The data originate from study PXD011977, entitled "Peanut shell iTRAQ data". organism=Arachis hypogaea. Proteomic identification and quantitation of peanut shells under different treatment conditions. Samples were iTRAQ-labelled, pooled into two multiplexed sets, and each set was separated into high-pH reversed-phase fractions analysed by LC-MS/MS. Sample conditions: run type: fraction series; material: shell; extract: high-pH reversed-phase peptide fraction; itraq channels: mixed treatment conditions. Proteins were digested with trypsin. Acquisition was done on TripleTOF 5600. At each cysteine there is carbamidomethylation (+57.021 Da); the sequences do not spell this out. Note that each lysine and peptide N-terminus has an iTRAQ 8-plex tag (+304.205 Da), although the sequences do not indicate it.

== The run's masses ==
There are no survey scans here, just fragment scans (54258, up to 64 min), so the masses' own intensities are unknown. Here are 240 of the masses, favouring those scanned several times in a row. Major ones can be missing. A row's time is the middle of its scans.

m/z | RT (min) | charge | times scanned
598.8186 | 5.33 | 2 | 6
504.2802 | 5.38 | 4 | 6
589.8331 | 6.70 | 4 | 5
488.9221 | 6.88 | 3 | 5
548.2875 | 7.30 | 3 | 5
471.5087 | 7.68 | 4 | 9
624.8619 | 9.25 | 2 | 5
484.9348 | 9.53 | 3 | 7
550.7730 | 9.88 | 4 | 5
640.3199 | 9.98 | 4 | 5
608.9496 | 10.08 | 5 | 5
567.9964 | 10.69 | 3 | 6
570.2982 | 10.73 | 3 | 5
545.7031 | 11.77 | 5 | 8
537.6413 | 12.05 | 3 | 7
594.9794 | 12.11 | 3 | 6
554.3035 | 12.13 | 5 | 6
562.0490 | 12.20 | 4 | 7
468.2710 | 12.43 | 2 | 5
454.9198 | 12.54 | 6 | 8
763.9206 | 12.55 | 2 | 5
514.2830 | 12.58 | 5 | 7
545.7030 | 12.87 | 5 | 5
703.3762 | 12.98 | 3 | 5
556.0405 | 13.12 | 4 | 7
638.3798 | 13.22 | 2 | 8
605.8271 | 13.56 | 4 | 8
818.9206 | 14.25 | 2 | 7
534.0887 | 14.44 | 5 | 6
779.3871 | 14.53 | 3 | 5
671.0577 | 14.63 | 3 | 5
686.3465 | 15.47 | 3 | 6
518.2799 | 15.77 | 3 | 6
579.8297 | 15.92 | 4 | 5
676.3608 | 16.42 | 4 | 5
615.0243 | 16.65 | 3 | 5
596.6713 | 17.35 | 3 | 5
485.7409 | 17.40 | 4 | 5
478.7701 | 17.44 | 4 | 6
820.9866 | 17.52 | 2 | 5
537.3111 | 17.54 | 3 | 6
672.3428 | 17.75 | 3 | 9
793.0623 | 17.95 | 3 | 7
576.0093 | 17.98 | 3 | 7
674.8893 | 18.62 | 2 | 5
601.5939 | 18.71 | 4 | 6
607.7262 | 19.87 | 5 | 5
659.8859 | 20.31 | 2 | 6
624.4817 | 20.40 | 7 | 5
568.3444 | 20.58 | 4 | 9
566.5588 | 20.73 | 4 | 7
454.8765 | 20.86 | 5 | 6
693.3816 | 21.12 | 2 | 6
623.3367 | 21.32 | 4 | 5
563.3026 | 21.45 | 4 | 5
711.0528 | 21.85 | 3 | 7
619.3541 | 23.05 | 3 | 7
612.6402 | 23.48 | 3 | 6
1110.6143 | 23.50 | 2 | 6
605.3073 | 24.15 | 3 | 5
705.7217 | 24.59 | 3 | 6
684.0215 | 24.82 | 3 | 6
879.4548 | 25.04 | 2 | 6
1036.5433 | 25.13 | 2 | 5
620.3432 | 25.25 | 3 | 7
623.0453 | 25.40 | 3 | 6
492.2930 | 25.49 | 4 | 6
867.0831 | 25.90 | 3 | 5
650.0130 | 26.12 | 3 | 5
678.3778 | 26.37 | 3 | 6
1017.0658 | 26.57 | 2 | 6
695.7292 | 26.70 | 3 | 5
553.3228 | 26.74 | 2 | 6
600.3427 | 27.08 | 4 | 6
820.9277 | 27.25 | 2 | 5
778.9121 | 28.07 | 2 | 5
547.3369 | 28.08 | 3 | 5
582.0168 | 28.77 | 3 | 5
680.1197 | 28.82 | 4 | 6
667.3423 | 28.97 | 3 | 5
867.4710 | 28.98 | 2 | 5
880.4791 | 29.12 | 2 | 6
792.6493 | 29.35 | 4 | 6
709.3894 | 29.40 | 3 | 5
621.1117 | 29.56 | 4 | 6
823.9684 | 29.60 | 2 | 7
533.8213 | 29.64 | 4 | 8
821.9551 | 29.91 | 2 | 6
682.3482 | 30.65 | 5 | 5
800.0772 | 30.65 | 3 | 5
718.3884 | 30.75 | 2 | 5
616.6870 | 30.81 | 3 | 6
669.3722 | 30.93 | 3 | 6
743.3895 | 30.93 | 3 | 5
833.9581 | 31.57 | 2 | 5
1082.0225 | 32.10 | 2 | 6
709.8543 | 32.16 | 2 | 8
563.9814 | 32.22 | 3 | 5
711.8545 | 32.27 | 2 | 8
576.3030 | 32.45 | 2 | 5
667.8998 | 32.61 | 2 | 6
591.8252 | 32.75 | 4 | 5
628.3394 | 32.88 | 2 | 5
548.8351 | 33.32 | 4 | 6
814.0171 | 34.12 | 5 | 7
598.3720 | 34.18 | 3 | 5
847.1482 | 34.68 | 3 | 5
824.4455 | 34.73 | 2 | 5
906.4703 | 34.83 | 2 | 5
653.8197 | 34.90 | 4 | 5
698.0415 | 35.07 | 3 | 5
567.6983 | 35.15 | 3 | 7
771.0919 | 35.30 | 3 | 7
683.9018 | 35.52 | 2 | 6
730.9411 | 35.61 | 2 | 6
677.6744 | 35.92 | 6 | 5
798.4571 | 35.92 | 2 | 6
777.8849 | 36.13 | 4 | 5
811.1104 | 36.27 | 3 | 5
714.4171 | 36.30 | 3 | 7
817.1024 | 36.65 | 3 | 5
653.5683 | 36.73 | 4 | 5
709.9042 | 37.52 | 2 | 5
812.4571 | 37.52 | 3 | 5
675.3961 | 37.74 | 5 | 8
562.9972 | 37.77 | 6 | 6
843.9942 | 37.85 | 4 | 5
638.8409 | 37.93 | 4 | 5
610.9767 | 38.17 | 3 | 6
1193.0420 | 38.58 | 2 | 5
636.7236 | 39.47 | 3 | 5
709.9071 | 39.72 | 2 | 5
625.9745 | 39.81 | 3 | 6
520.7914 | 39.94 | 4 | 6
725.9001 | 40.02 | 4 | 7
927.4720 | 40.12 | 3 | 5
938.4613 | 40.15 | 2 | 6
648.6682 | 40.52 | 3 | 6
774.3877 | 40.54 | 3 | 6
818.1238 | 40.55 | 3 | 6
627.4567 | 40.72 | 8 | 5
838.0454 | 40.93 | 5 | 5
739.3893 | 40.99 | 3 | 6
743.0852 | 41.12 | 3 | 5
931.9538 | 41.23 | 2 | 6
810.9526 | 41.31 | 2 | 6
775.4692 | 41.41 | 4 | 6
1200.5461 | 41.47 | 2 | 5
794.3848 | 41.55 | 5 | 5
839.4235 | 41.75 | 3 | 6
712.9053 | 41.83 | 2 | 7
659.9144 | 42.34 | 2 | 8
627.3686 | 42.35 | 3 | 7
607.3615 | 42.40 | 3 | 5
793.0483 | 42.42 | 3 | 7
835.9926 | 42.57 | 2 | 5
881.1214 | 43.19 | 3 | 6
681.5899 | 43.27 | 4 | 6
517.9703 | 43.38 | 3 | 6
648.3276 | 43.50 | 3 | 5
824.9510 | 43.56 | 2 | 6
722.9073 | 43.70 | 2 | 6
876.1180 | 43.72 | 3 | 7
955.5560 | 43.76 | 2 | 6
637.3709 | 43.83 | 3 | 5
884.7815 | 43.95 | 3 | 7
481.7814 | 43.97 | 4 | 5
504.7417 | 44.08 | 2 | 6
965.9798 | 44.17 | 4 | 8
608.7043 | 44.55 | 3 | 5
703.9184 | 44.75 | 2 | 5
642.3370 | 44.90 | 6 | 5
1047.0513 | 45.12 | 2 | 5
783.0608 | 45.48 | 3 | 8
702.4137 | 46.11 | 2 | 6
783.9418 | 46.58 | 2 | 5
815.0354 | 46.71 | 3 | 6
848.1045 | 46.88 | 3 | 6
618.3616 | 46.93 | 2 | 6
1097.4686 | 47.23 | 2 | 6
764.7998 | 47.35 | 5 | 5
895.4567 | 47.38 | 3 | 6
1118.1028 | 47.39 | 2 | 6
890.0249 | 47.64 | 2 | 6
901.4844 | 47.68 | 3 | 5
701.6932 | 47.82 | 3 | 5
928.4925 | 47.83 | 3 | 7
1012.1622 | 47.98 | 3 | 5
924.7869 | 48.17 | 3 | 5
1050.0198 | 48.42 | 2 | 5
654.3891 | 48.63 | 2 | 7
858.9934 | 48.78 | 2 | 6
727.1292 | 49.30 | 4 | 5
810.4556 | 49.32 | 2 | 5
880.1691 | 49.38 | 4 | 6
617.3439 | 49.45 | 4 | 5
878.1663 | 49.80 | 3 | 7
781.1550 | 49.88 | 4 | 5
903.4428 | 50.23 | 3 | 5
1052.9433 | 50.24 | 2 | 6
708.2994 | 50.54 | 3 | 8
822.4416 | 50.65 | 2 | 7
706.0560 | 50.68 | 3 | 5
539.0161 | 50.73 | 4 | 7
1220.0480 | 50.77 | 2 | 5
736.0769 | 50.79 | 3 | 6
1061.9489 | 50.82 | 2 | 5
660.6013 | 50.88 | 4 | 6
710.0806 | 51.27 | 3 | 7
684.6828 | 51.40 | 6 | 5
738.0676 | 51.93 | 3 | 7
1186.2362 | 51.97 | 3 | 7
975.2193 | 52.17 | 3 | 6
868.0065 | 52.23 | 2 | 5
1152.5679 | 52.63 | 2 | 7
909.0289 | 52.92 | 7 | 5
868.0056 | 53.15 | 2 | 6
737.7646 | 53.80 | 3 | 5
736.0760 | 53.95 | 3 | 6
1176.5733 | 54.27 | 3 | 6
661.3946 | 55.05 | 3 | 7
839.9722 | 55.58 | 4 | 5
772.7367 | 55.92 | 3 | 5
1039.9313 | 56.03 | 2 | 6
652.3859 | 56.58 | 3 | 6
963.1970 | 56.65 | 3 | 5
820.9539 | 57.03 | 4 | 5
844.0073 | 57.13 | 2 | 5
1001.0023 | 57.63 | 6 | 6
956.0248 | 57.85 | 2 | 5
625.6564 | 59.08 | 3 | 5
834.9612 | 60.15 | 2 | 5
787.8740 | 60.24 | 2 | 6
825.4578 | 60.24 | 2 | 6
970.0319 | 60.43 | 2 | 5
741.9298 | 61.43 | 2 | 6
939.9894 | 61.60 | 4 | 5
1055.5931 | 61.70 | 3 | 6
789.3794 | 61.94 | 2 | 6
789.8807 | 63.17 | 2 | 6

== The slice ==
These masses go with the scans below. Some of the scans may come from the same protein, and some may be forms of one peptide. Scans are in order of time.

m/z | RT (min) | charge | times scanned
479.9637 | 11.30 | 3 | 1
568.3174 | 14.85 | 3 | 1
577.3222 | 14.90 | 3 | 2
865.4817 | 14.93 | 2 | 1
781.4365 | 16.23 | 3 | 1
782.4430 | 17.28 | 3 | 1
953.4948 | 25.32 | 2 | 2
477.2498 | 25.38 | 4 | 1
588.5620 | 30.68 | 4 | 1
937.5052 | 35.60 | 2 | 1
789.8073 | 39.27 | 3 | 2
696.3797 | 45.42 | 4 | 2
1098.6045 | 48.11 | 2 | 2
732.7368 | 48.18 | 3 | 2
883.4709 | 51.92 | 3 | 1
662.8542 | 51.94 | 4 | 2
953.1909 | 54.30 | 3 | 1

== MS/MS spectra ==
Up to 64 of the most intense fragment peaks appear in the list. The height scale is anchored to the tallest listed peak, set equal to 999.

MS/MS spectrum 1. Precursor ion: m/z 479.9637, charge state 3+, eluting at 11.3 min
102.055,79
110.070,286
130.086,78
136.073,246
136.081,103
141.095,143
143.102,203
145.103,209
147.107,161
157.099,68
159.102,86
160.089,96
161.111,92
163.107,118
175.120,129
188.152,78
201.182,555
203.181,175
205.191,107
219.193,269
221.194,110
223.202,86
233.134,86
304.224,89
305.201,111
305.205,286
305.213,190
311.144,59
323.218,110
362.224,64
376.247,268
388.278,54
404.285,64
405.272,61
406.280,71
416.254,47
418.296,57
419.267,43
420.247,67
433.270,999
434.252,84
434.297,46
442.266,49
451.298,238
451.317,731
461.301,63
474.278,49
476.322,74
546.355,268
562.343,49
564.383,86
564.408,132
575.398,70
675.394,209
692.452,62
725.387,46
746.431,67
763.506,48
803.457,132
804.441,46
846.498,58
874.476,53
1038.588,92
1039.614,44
Peak labels:
451.317,y1 +K
564.408,y2 +L
692.452,y4 +GA
763.506,y5 +A
433.270,b1 +Q
546.355,b2 +I
675.394,b3 +E
746.431,b4 +A
803.457,b5 +G
434.297,y1-NH3
405.272,a1
102.055,immonium E
305.213,tag ion
Top candidate: QIEAGALK 99%
From: threonine--tRNA ligase (Ahy_A05g025339, A0A445D857)

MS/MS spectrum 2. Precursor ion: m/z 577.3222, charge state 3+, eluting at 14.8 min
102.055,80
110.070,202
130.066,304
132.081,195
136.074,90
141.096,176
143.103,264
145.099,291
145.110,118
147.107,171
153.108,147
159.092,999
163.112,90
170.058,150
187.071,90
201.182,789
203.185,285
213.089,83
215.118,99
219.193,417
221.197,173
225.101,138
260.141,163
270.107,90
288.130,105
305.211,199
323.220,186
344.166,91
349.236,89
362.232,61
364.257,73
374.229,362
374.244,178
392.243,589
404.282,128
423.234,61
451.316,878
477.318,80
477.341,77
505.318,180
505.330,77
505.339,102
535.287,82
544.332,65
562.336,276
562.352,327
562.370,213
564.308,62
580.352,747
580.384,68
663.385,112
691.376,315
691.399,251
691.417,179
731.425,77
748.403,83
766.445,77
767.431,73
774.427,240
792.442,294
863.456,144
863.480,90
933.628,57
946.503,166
Peak labels:
451.316,y1 +K
580.352,y2 +E
766.445,y3 +W
392.243,b1 +S
505.330,b2 +I
562.352,b3 +G
691.399,b4 +E
792.442,b5 +T
863.480,b6 +A
544.332,b3-H2O
774.427,b5-H2O
946.503,b7-H2O
364.257,a1
477.341,a2
102.055,immonium E
159.092,immonium W
305.211,tag ion
Top candidate: SIGETATWEK 65%; SLGETATWEK 35%
From: threonine--tRNA ligase (Ahy_A05g025339, A0A445D857)

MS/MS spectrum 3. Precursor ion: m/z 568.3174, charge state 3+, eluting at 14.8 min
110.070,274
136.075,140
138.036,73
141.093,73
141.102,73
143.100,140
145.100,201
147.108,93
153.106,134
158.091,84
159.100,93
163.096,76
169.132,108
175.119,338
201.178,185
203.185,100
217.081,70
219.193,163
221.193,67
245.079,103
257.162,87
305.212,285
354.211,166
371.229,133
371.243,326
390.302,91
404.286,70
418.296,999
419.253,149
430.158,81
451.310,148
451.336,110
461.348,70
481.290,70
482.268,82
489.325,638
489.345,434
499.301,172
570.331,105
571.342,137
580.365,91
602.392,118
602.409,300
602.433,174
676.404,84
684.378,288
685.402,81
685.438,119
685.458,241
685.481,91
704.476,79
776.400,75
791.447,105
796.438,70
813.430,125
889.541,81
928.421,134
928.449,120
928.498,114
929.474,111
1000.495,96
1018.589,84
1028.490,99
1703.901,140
Peak labels:
175.119,y1 +R
928.498,y8
418.296,b1 +I
158.091,y1-NH3
257.162,y2-NH3
390.302,a1
110.070,immonium H
305.212,tag ion
Top candidate: IVEEHDVVGFVR 90%
From: Uncharacterized protein (Ahy_A03g016083, A0A445E278)
Likely co-fragmented peptide: IALTADENAQPVR [z=3] - y4 499.301, y5 570.331, y6 684.378, y8 928.449

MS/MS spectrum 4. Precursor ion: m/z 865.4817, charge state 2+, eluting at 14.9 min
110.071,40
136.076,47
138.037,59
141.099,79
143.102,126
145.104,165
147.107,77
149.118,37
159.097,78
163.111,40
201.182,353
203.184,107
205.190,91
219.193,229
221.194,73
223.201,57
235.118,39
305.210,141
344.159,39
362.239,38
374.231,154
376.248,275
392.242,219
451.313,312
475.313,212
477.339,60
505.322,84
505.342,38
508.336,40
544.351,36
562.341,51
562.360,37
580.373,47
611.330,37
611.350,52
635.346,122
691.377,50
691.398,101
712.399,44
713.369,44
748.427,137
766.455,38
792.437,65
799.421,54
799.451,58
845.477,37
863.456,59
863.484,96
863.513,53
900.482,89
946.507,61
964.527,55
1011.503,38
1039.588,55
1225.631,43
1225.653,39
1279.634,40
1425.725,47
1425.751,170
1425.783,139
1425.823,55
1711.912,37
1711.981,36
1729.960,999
Peak labels:
451.313,y1 +K
766.455,y3 +WE
1039.588,y6 +TAT
1225.631,y8 +GE
392.242,b1 +S
505.322,b2 +I
562.341,b3 +G
691.398,b4 +E
792.437,b5 +T
863.484,b6 +A
964.527,b7 +T
1279.634,b9 +WE
748.427,y3-H2O
845.477,b6-H2O
946.507,b7-H2O
477.339,a2
1729.960,precursor
305.210,tag ion
Top candidate: SIGETATWEK 65%; SLGETATWEK 35%
From: threonine--tRNA ligase (Ahy_A05g025339, A0A445D857)

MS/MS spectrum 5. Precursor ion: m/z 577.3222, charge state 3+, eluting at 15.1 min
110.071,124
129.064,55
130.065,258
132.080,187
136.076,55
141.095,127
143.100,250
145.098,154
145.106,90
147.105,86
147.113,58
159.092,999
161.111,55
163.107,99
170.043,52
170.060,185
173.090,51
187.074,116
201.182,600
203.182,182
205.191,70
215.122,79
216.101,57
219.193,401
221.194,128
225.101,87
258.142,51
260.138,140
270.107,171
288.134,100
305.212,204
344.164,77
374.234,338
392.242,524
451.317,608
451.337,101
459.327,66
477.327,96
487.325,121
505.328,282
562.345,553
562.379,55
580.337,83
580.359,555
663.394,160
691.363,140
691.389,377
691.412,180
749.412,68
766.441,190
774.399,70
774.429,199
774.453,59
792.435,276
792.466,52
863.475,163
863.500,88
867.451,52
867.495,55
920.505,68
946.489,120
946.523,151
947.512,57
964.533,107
Peak labels:
451.317,y1 +K
580.359,y2 +E
766.441,y3 +W
867.495,y4 +T
392.242,b1 +S
505.328,b2 +I
562.345,b3 +G
691.389,b4 +E
792.435,b5 +T
863.475,b6 +A
964.533,b7 +T
749.412,y3-NH3
920.505,y5-H2O
487.325,b2-H2O
774.429,b5-H2O
946.523,b7-H2O
477.327,a2
663.394,a4
145.098,internal-TA-CO
173.090,internal-TA
260.138,internal-TW-CO
288.134,internal-TW
159.092,immonium W
305.212,tag ion
Top candidate: SIGETATWEK 65%; SLGETATWEK 35%
From: threonine--tRNA ligase (Ahy_A05g025339, A0A445D857)

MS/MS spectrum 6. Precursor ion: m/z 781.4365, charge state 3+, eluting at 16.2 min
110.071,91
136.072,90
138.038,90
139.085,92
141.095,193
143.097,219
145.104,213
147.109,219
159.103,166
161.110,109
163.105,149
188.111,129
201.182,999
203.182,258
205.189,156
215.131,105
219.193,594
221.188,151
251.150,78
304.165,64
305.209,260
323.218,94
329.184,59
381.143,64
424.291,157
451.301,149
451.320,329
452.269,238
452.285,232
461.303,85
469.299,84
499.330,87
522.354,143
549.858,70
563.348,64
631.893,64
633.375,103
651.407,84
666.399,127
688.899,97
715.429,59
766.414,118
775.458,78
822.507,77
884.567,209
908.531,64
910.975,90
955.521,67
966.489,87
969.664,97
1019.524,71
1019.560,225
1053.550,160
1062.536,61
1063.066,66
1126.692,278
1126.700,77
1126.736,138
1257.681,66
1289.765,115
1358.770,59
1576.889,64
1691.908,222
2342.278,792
Peak labels:
451.320,y1 +K
522.354,y2 +A
651.407,y3 +E
766.414,y4 +D
966.489,y6 +AE
1053.550,y7 +S
452.285,b1 +F
884.567,b2 +K
499.330,b3^2+ +L
1126.700,b4 +E
1289.765,b5 +Y
688.899,b6^2+ +S
1576.889,b8 +AE
1691.908,b9 +D
910.975,b10^2+ +E
633.375,y3-H2O
1358.770,b6-H2O
715.429,b7-H2O^2+
424.291,a1
969.664,a3
2342.278,precursor
136.072,immonium Y
305.209,tag ion
Top candidate: FKLEYSAEDEAK 99%
From: threonine--tRNA ligase (Ahy_A05g025339, A0A445D857)

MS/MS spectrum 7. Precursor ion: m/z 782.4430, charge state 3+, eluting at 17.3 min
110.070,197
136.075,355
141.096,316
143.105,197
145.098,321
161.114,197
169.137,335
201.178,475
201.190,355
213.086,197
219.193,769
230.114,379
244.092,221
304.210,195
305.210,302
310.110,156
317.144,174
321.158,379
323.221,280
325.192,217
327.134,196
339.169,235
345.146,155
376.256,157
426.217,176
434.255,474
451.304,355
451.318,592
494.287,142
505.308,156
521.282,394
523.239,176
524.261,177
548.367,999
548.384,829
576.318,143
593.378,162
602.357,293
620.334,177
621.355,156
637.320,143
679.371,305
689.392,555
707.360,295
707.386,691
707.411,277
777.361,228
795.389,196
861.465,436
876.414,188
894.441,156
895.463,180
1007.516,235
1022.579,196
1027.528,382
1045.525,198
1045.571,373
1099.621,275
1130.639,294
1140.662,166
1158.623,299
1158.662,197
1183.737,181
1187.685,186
Peak labels:
451.318,y1 +K
548.367,y2 +P
1187.685,y8
434.255,b1 +E
521.282,b2 +S
707.386,b4 +VS
861.465,b6 +PG
1158.623,b9 +PSI
1027.528,b8-H2O
305.210,tag ion
Top candidate: ESVSPGPSIPVQDTVPK 90%
From: tRNA ligase phosphodiesterase domain-containing protein (Ahy_B03g068479, A0A445AA80)

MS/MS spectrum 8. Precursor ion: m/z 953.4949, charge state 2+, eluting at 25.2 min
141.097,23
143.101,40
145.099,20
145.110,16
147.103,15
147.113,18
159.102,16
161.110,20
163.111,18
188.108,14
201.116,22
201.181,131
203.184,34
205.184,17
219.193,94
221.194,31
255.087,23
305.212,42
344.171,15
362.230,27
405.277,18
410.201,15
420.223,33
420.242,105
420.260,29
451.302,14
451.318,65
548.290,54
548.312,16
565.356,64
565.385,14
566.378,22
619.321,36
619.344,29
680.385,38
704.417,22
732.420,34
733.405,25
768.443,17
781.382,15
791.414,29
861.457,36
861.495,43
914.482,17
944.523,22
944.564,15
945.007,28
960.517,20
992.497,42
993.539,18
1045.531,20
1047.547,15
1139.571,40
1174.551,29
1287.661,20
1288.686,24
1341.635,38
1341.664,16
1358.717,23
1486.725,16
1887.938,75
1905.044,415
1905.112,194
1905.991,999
Peak labels:
451.318,y1 +K
565.356,y2 +N
680.385,y3 +D
914.482,y5 +FS
1045.531,y6 +M
1174.551,y7 +E
1287.661,y8 +L
1358.717,y9 +A
1486.725,y10 +Q
420.242,b1 +D
548.290,b2 +Q
619.344,b3 +A
732.420,b4 +L
861.457,b5 +E
992.497,b6 +M
1139.571,b7 +F
1341.635,b9 +SD
1341.664,y9-NH3
1905.991,precursor
305.212,tag ion
Top candidate: DQALEMFSDNK 99%
From: a variant or close relative of threonine--tRNA ligase (Ahy_A05g025339, A0A445D857)

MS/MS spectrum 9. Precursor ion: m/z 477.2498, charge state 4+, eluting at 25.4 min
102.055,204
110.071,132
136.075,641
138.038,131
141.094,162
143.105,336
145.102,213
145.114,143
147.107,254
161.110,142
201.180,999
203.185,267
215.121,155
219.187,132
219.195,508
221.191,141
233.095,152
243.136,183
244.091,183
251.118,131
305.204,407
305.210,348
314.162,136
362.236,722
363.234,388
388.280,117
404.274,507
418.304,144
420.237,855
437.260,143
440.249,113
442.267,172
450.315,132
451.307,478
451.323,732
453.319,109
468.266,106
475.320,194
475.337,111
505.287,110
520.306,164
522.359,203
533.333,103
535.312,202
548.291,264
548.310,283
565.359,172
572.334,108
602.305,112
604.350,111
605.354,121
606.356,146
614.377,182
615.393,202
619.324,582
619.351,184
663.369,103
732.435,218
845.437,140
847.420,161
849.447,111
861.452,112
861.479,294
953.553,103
Same neutral mass as scan 8, in a different charge state and at about the same time. Shared peaks include that scan's b1, b2, b5, y1 and y2.
Peak labels:
451.323,y1 +K
565.359,y2 +N
420.237,b1 +D
548.291,b2 +Q
619.324,b3 +A
861.452,b5 +LE
663.369,y3-NH3
602.305,b3-NH3
520.306,a2
102.055,immonium E
305.210,tag ion
Top candidate: DQALEMFSDNK 99%
From: a variant or close relative of threonine--tRNA ligase (Ahy_A05g025339, A0A445D857)

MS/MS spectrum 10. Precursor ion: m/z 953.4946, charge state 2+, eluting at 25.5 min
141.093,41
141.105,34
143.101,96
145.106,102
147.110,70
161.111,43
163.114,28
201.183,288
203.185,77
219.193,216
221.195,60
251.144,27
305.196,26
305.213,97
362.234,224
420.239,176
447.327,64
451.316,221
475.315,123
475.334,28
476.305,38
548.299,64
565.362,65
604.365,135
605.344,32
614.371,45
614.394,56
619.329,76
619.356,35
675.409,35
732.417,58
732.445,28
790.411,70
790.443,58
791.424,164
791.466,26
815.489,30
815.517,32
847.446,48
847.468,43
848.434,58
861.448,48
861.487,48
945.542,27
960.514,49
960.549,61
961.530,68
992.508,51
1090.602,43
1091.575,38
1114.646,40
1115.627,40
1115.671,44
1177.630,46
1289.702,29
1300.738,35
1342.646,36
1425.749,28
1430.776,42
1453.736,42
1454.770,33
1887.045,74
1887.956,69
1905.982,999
The same precursor as scan 8 and at about the same time. Recurring here: scan 8's b1, b2, b4, b5, b6, y1 and y2.
Peak labels:
451.316,y1 +K
565.362,y2 +N
420.239,b1 +D
548.299,b2 +Q
619.329,b3 +A
732.417,b4 +L
861.448,b5 +E
992.508,b6 +M
1905.982,precursor
305.213,tag ion
Top candidate: DQALEMFSDNK 90%
From: a variant or close relative of threonine--tRNA ligase (Ahy_A05g025339, A0A445D857)

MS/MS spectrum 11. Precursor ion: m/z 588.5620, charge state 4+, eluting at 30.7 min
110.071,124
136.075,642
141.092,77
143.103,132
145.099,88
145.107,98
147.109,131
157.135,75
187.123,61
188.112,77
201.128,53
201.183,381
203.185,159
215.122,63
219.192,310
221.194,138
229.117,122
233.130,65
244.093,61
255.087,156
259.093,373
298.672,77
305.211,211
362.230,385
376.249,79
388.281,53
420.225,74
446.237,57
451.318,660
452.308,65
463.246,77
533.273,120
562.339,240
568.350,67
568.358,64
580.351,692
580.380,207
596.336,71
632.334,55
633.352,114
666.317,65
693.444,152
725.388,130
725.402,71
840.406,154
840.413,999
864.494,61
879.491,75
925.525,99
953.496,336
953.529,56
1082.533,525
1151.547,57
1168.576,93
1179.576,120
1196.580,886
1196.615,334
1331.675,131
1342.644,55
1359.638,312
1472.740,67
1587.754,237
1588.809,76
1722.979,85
Peak labels:
451.318,y1 +K
580.351,y2 +E
693.444,y3 +I
362.230,b1 +G
596.336,b3 +PH
298.672,b3^2+
725.388,b4 +E
840.413,b5 +D
953.496,b6 +L
1082.533,b7 +E
1196.580,b8 +N
1359.638,b9 +Y
1472.740,b10 +L
1587.754,b11 +D
562.339,y2-H2O
1179.576,b8-NH3
1342.644,b9-NH3
568.350,a3
229.117,internal-DL
244.093,internal-EN
110.071,immonium H
136.075,immonium Y
305.211,tag ion
Top candidate: GPHEDLENYLDAIEK 99%
From: Exocyst subunit Exo70 family protein (Ahy_B09g098469, A0A444XRB4)

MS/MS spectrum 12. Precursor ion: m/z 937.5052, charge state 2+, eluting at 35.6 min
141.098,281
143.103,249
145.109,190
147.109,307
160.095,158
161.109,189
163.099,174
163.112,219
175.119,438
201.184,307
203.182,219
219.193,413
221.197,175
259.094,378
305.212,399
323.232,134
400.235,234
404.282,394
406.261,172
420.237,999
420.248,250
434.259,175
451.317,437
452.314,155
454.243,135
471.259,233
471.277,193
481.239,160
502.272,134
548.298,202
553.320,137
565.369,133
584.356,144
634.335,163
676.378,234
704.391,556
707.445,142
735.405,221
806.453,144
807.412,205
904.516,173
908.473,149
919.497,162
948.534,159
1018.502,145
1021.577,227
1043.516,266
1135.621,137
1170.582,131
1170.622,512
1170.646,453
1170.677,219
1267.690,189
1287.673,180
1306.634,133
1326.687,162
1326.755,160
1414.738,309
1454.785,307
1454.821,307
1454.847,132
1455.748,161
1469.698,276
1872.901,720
Peak labels:
175.119,y1 +R
471.259,y5
584.356,y6 +L
1170.622,y12
1454.785,y15 +QGV
420.237,b1 +N[Deamidated]
548.298,b2 +Q
704.391,b4 +GV
454.243,y5-NH3
305.212,tag ion
Top candidate: N[Deamidated]QGVPSLASMLPGAAR 70%
From: ER membrane protein complex subunit 7 beta-sandwich domain-containing protein (Ahy_A08g040930, A0A445C138), if the peptide is right

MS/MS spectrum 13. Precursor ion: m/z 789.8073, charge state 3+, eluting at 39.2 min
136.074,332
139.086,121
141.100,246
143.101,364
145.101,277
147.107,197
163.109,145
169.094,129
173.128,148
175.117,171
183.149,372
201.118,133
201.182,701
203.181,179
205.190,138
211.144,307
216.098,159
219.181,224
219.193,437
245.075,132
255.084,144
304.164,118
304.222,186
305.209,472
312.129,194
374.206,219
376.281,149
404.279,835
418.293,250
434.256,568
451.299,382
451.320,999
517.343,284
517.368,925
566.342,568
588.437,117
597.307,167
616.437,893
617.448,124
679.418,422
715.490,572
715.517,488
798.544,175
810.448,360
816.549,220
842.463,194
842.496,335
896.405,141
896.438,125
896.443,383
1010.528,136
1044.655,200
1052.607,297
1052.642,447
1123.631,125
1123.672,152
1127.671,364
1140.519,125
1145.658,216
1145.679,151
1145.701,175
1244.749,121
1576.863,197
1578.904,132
Peak labels:
451.320,y1 +K
566.342,y2 +D
679.418,y3 +L
842.496,y4 +Y
1052.642,y6 +PL
1123.672,y7 +A
404.279,b1 +V
517.368,b2 +L
616.437,b3 +V
715.490,b4 +V
816.549,b5 +T
1044.655,b7 +NN
1145.679,b8 +T
1244.749,b9 +V
798.544,b5-H2O
1127.671,b8-H2O
376.281,a1
588.437,a3
183.149,internal-PL-CO
211.144,internal-PL
216.098,internal-TN
374.206,internal-PLY
136.074,immonium Y
Top candidate: VLVVTNNTVAPLYLDK 99%
From: 3-dehydroquinate synthase, chloroplastic (Ahy_Scaffold1g107126, A0A444WUN5)

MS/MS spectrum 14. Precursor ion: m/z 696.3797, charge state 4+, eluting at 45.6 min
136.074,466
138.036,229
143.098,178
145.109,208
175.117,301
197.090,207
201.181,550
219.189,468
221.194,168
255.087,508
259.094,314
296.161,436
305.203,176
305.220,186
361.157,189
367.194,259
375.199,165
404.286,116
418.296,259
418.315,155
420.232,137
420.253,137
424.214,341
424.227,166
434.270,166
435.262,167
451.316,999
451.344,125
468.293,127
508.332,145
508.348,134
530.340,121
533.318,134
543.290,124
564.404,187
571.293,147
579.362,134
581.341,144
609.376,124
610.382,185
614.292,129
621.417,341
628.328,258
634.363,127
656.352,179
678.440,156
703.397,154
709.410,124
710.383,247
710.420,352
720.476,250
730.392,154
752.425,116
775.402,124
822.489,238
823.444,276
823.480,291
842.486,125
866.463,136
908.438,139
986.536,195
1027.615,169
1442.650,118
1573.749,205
Peak labels: -
Top candidate: unknown

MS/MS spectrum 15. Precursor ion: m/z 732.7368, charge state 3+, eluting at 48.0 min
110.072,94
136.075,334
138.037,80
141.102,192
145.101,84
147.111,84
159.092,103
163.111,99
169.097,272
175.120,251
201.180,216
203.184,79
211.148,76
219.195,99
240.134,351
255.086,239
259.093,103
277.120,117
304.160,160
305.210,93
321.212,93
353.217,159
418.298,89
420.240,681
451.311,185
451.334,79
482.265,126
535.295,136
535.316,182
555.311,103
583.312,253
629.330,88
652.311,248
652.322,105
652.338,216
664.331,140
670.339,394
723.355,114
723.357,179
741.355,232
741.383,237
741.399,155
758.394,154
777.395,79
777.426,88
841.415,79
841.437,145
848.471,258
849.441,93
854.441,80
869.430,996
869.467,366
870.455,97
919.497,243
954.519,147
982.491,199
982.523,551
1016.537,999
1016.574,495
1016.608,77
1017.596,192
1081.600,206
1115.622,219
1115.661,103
Peak labels:
175.120,y1 +R
535.295,y4 +FVN
664.331,y5 +E
777.426,y6 +L
848.471,y7 +A
919.497,y8 +A
1016.537,y9 +P
1115.622,y10 +V
420.240,b1 +D
583.312,b2 +Y
670.339,b3 +S
741.383,b4 +A
869.430,b5 +Q
982.523,b6 +L
1081.600,b7 +V
652.322,b3-H2O
723.357,b4-H2O
555.311,a2
841.437,a5
954.519,a6
141.102,internal-PA-CO
169.097,internal-PA
240.134,internal-PAA
277.120,internal-EF
353.217,internal-PAAL
482.265,internal-PAALE
629.330,internal-PAALEF
136.075,immonium Y
Top candidate: DYSAQLVVPAALEFVNR 99%
From: Aminotransferase class V domain-containing protein (Ahy_B06g080886, A0A444YJG9)

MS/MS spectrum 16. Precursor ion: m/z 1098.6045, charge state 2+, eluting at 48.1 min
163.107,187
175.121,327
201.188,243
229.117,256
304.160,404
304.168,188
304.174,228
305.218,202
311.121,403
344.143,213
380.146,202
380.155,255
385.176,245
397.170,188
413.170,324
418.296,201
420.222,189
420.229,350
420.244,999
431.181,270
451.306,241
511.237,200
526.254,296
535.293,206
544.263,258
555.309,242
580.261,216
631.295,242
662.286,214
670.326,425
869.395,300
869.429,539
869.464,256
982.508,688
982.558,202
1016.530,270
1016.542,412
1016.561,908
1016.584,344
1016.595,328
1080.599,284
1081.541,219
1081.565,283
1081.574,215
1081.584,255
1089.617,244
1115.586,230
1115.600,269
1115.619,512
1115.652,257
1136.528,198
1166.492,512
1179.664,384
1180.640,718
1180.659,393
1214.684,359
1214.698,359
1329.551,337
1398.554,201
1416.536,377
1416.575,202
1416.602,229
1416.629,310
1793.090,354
Same neutral mass as scan 15, at another charge and at about the same time. Recurring here: scan 15's b1, b3, b5, b6, b7, y1, y4 and y10.
Peak labels:
175.121,y1 +R
535.293,y4 +FVN
1016.561,y9
1115.619,y10 +V
1214.684,y11 +V
420.244,b1 +D
670.326,b3 +YS
869.429,b5 +AQ
982.508,b6 +L
1081.584,b7 +V
1180.659,b8 +V
555.309,a2
1089.617,precursor-H2O^2+
Top candidate: DYSAQLVVPAALEFVNR 99%
From: Aminotransferase class V domain-containing protein (Ahy_B06g080886, A0A444YJG9)

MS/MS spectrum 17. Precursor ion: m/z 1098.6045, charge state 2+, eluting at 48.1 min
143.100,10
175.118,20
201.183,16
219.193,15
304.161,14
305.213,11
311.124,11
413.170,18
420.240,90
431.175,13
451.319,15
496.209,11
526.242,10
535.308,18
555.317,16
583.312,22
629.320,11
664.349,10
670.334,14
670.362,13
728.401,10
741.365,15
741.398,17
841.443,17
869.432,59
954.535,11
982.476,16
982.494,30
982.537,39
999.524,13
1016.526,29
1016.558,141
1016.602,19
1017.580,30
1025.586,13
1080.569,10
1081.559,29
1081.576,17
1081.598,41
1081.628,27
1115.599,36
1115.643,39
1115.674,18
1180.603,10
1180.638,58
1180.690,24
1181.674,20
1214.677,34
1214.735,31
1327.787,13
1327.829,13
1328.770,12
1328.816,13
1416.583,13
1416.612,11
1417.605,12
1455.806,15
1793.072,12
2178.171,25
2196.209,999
The same precursor as scan 16 and at about the same time. The peaks in common include that scan's b3, b5, b7, b8, y1, y9, y10 and y11.
Peak labels:
175.118,y1 +R
535.308,y4 +FVN
664.349,y5 +E
1016.558,y9
1115.599,y10 +V
1214.677,y11 +V
1327.787,y12 +L
1455.806,y13 +Q
420.240,b1 +D
583.312,b2 +Y
670.334,b3 +S
741.365,b4 +A
869.432,b5 +Q
1081.576,b7 +LV
1180.638,b8 +V
999.524,y9-NH3
555.317,a2
305.213,tag ion
Top candidate: DYSAQLVVPAALEFVNR 99%
From: Aminotransferase class V domain-containing protein (Ahy_B06g080886, A0A444YJG9)

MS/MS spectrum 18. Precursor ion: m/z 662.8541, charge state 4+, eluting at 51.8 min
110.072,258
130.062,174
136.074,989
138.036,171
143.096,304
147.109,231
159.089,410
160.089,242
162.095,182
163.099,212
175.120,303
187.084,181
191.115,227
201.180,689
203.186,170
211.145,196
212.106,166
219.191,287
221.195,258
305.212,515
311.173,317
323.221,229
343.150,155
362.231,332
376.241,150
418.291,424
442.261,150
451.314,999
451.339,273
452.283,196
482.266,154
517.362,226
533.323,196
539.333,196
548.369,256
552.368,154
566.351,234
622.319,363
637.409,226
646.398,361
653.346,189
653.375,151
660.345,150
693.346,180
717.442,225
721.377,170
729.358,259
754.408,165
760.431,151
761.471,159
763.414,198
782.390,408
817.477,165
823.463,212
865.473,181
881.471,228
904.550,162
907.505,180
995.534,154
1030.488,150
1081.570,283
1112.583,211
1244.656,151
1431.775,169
Peak labels:
451.314,y1 +K
362.231,b1 +G
653.346,b3 +YQ
782.390,b4 +E
1081.570,b7 +VIS
136.074,immonium Y
159.089,immonium W
305.212,tag ion
Top candidate: GYQEVISPNVFNMDLWK 90%
From: threonine--tRNA ligase (Ahy_A05g025339, A0A445D857)

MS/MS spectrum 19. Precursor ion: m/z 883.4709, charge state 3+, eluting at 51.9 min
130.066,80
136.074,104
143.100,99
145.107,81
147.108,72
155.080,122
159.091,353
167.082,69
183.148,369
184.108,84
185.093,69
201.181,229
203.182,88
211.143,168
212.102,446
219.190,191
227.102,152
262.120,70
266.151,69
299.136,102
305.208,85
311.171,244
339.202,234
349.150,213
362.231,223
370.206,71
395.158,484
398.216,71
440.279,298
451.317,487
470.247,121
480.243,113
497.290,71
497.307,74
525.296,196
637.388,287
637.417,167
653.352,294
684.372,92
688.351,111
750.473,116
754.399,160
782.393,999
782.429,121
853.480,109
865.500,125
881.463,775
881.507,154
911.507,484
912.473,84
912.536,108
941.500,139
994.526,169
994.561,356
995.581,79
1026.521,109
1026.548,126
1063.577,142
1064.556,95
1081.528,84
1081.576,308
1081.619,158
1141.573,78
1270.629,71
The same neutral mass as scan 18, in a different charge state and at about the same time. Shared peaks include scan 18's b1, b3, b4, b7 and y1.
Peak labels:
451.317,y1 +K
637.388,y2 +W
750.473,y3 +L
865.500,y4 +D
362.231,b1 +G
525.296,b2 +Y
653.352,b3 +Q
782.393,b4 +E
881.463,b5 +V
1081.576,b7 +IS
1063.577,b7-H2O
1064.556,b7-NH3
497.307,a2
754.399,a4
167.082,internal-SP-H2O
184.108,internal-PN-CO
185.093,internal-SP
212.102,internal-PN
311.171,internal-PNV
136.074,immonium Y
159.091,immonium W
305.208,tag ion
Top candidate: GYQEVISPNVFNMDLWK 99%
From: threonine--tRNA ligase (Ahy_A05g025339, A0A445D857)

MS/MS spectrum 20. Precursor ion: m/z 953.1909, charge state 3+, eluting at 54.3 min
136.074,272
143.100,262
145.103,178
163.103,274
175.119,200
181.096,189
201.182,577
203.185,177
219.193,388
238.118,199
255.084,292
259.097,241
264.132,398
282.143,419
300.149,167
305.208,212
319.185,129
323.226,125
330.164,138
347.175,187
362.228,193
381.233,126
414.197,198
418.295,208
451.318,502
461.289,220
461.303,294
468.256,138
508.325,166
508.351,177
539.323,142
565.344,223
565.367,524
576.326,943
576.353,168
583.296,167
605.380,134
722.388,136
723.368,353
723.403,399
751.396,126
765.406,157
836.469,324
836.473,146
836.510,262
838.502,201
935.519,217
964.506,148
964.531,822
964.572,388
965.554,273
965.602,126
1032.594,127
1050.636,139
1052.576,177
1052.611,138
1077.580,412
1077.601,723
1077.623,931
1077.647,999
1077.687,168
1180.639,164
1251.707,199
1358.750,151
Peak labels:
451.318,y1 +K
565.367,y3 +GG
838.502,y6 +SSV
1052.576,y8 +VD
1180.639,y9 +Q
1251.707,y10 +A
362.228,b1 +G
461.303,b2 +V
576.326,b3 +N[Deamidated]
723.403,b4 +F
836.473,b5 +I
964.531,b6 +Q
1077.623,b7 +I
935.519,y7-H2O
468.256,y7-H2O^2+
1358.750,b10-H2O
414.197,internal-AQVD
Top candidate: GVN[Deamidated]FIQIPTTVMAQVDSSVGGK 99%
From: 3-dehydroquinate synthase, chloroplastic (Ahy_Scaffold1g107126, A0A444WUN5)

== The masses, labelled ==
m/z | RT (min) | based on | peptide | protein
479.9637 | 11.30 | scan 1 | QIEAGALK | threonine--tRNA ligase (A0A445D857)
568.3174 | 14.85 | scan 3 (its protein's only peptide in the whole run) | IVEEHDVVGFVR | Uncharacterized protein (A0A445E278) (rests on one peptide)
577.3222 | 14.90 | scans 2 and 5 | SIGETATWEK (I or L uncertain) | threonine--tRNA ligase (A0A445D857)
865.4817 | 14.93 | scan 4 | SIGETATWEK (I or L uncertain) | threonine--tRNA ligase (A0A445D857)
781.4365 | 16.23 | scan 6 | FKLEYSAEDEAK | threonine--tRNA ligase (A0A445D857)
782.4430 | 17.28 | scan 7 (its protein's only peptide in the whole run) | ESVSPGPSIPVQDTVPK | tRNA ligase phosphodiesterase domain-containing protein (A0A445AA80) (rests on one peptide)
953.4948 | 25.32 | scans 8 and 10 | DQALEMFSDNK | a variant or close relative of threonine--tRNA ligase (A0A445D857)
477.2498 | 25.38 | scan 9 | DQALEMFSDNK | a variant or close relative of threonine--tRNA ligase (A0A445D857)
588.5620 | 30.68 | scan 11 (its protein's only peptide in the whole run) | GPHEDLENYLDAIEK | Exocyst subunit Exo70 family protein (A0A444XRB4) (rests on one peptide)
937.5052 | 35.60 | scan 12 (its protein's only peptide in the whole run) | N[Deamidated]QGVPSLASMLPGAAR (uncertain) | ER membrane protein complex subunit 7 beta-sandwich domain-containing protein (A0A445C138), if the peptide is right (rests on one peptide)
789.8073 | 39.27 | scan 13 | VLVVTNNTVAPLYLDK | 3-dehydroquinate synthase, chloroplastic (A0A444WUN5)
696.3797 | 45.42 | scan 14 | unknown | -
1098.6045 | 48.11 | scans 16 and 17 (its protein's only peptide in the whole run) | DYSAQLVVPAALEFVNR | Aminotransferase class V domain-containing protein (A0A444YJG9) (rests on one peptide)
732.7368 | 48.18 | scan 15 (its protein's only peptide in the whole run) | DYSAQLVVPAALEFVNR | Aminotransferase class V domain-containing protein (A0A444YJG9) (rests on one peptide)
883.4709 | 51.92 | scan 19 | GYQEVISPNVFNMDLWK | threonine--tRNA ligase (A0A445D857)
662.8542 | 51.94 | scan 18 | GYQEVISPNVFNMDLWK | threonine--tRNA ligase (A0A445D857)
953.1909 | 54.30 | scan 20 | GVN[Deamidated]FIQIPTTVMAQVDSSVGGK | 3-dehydroquinate synthase, chloroplastic (A0A444WUN5)

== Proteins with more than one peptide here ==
- Scans 1, 2, 4, 5, 6, 8, 9, 10, 18 and 19: 5 peptides of threonine--tRNA ligase (Ahy_A05g025339, A0A445D857) or of its close relatives.
- Scans 13 and 20: 2 peptides of 3-dehydroquinate synthase, chloroplastic (Ahy_Scaffold1g107126, A0A444WUN5). These scans cover residues 113-128 and 199-220 of its 441 residues.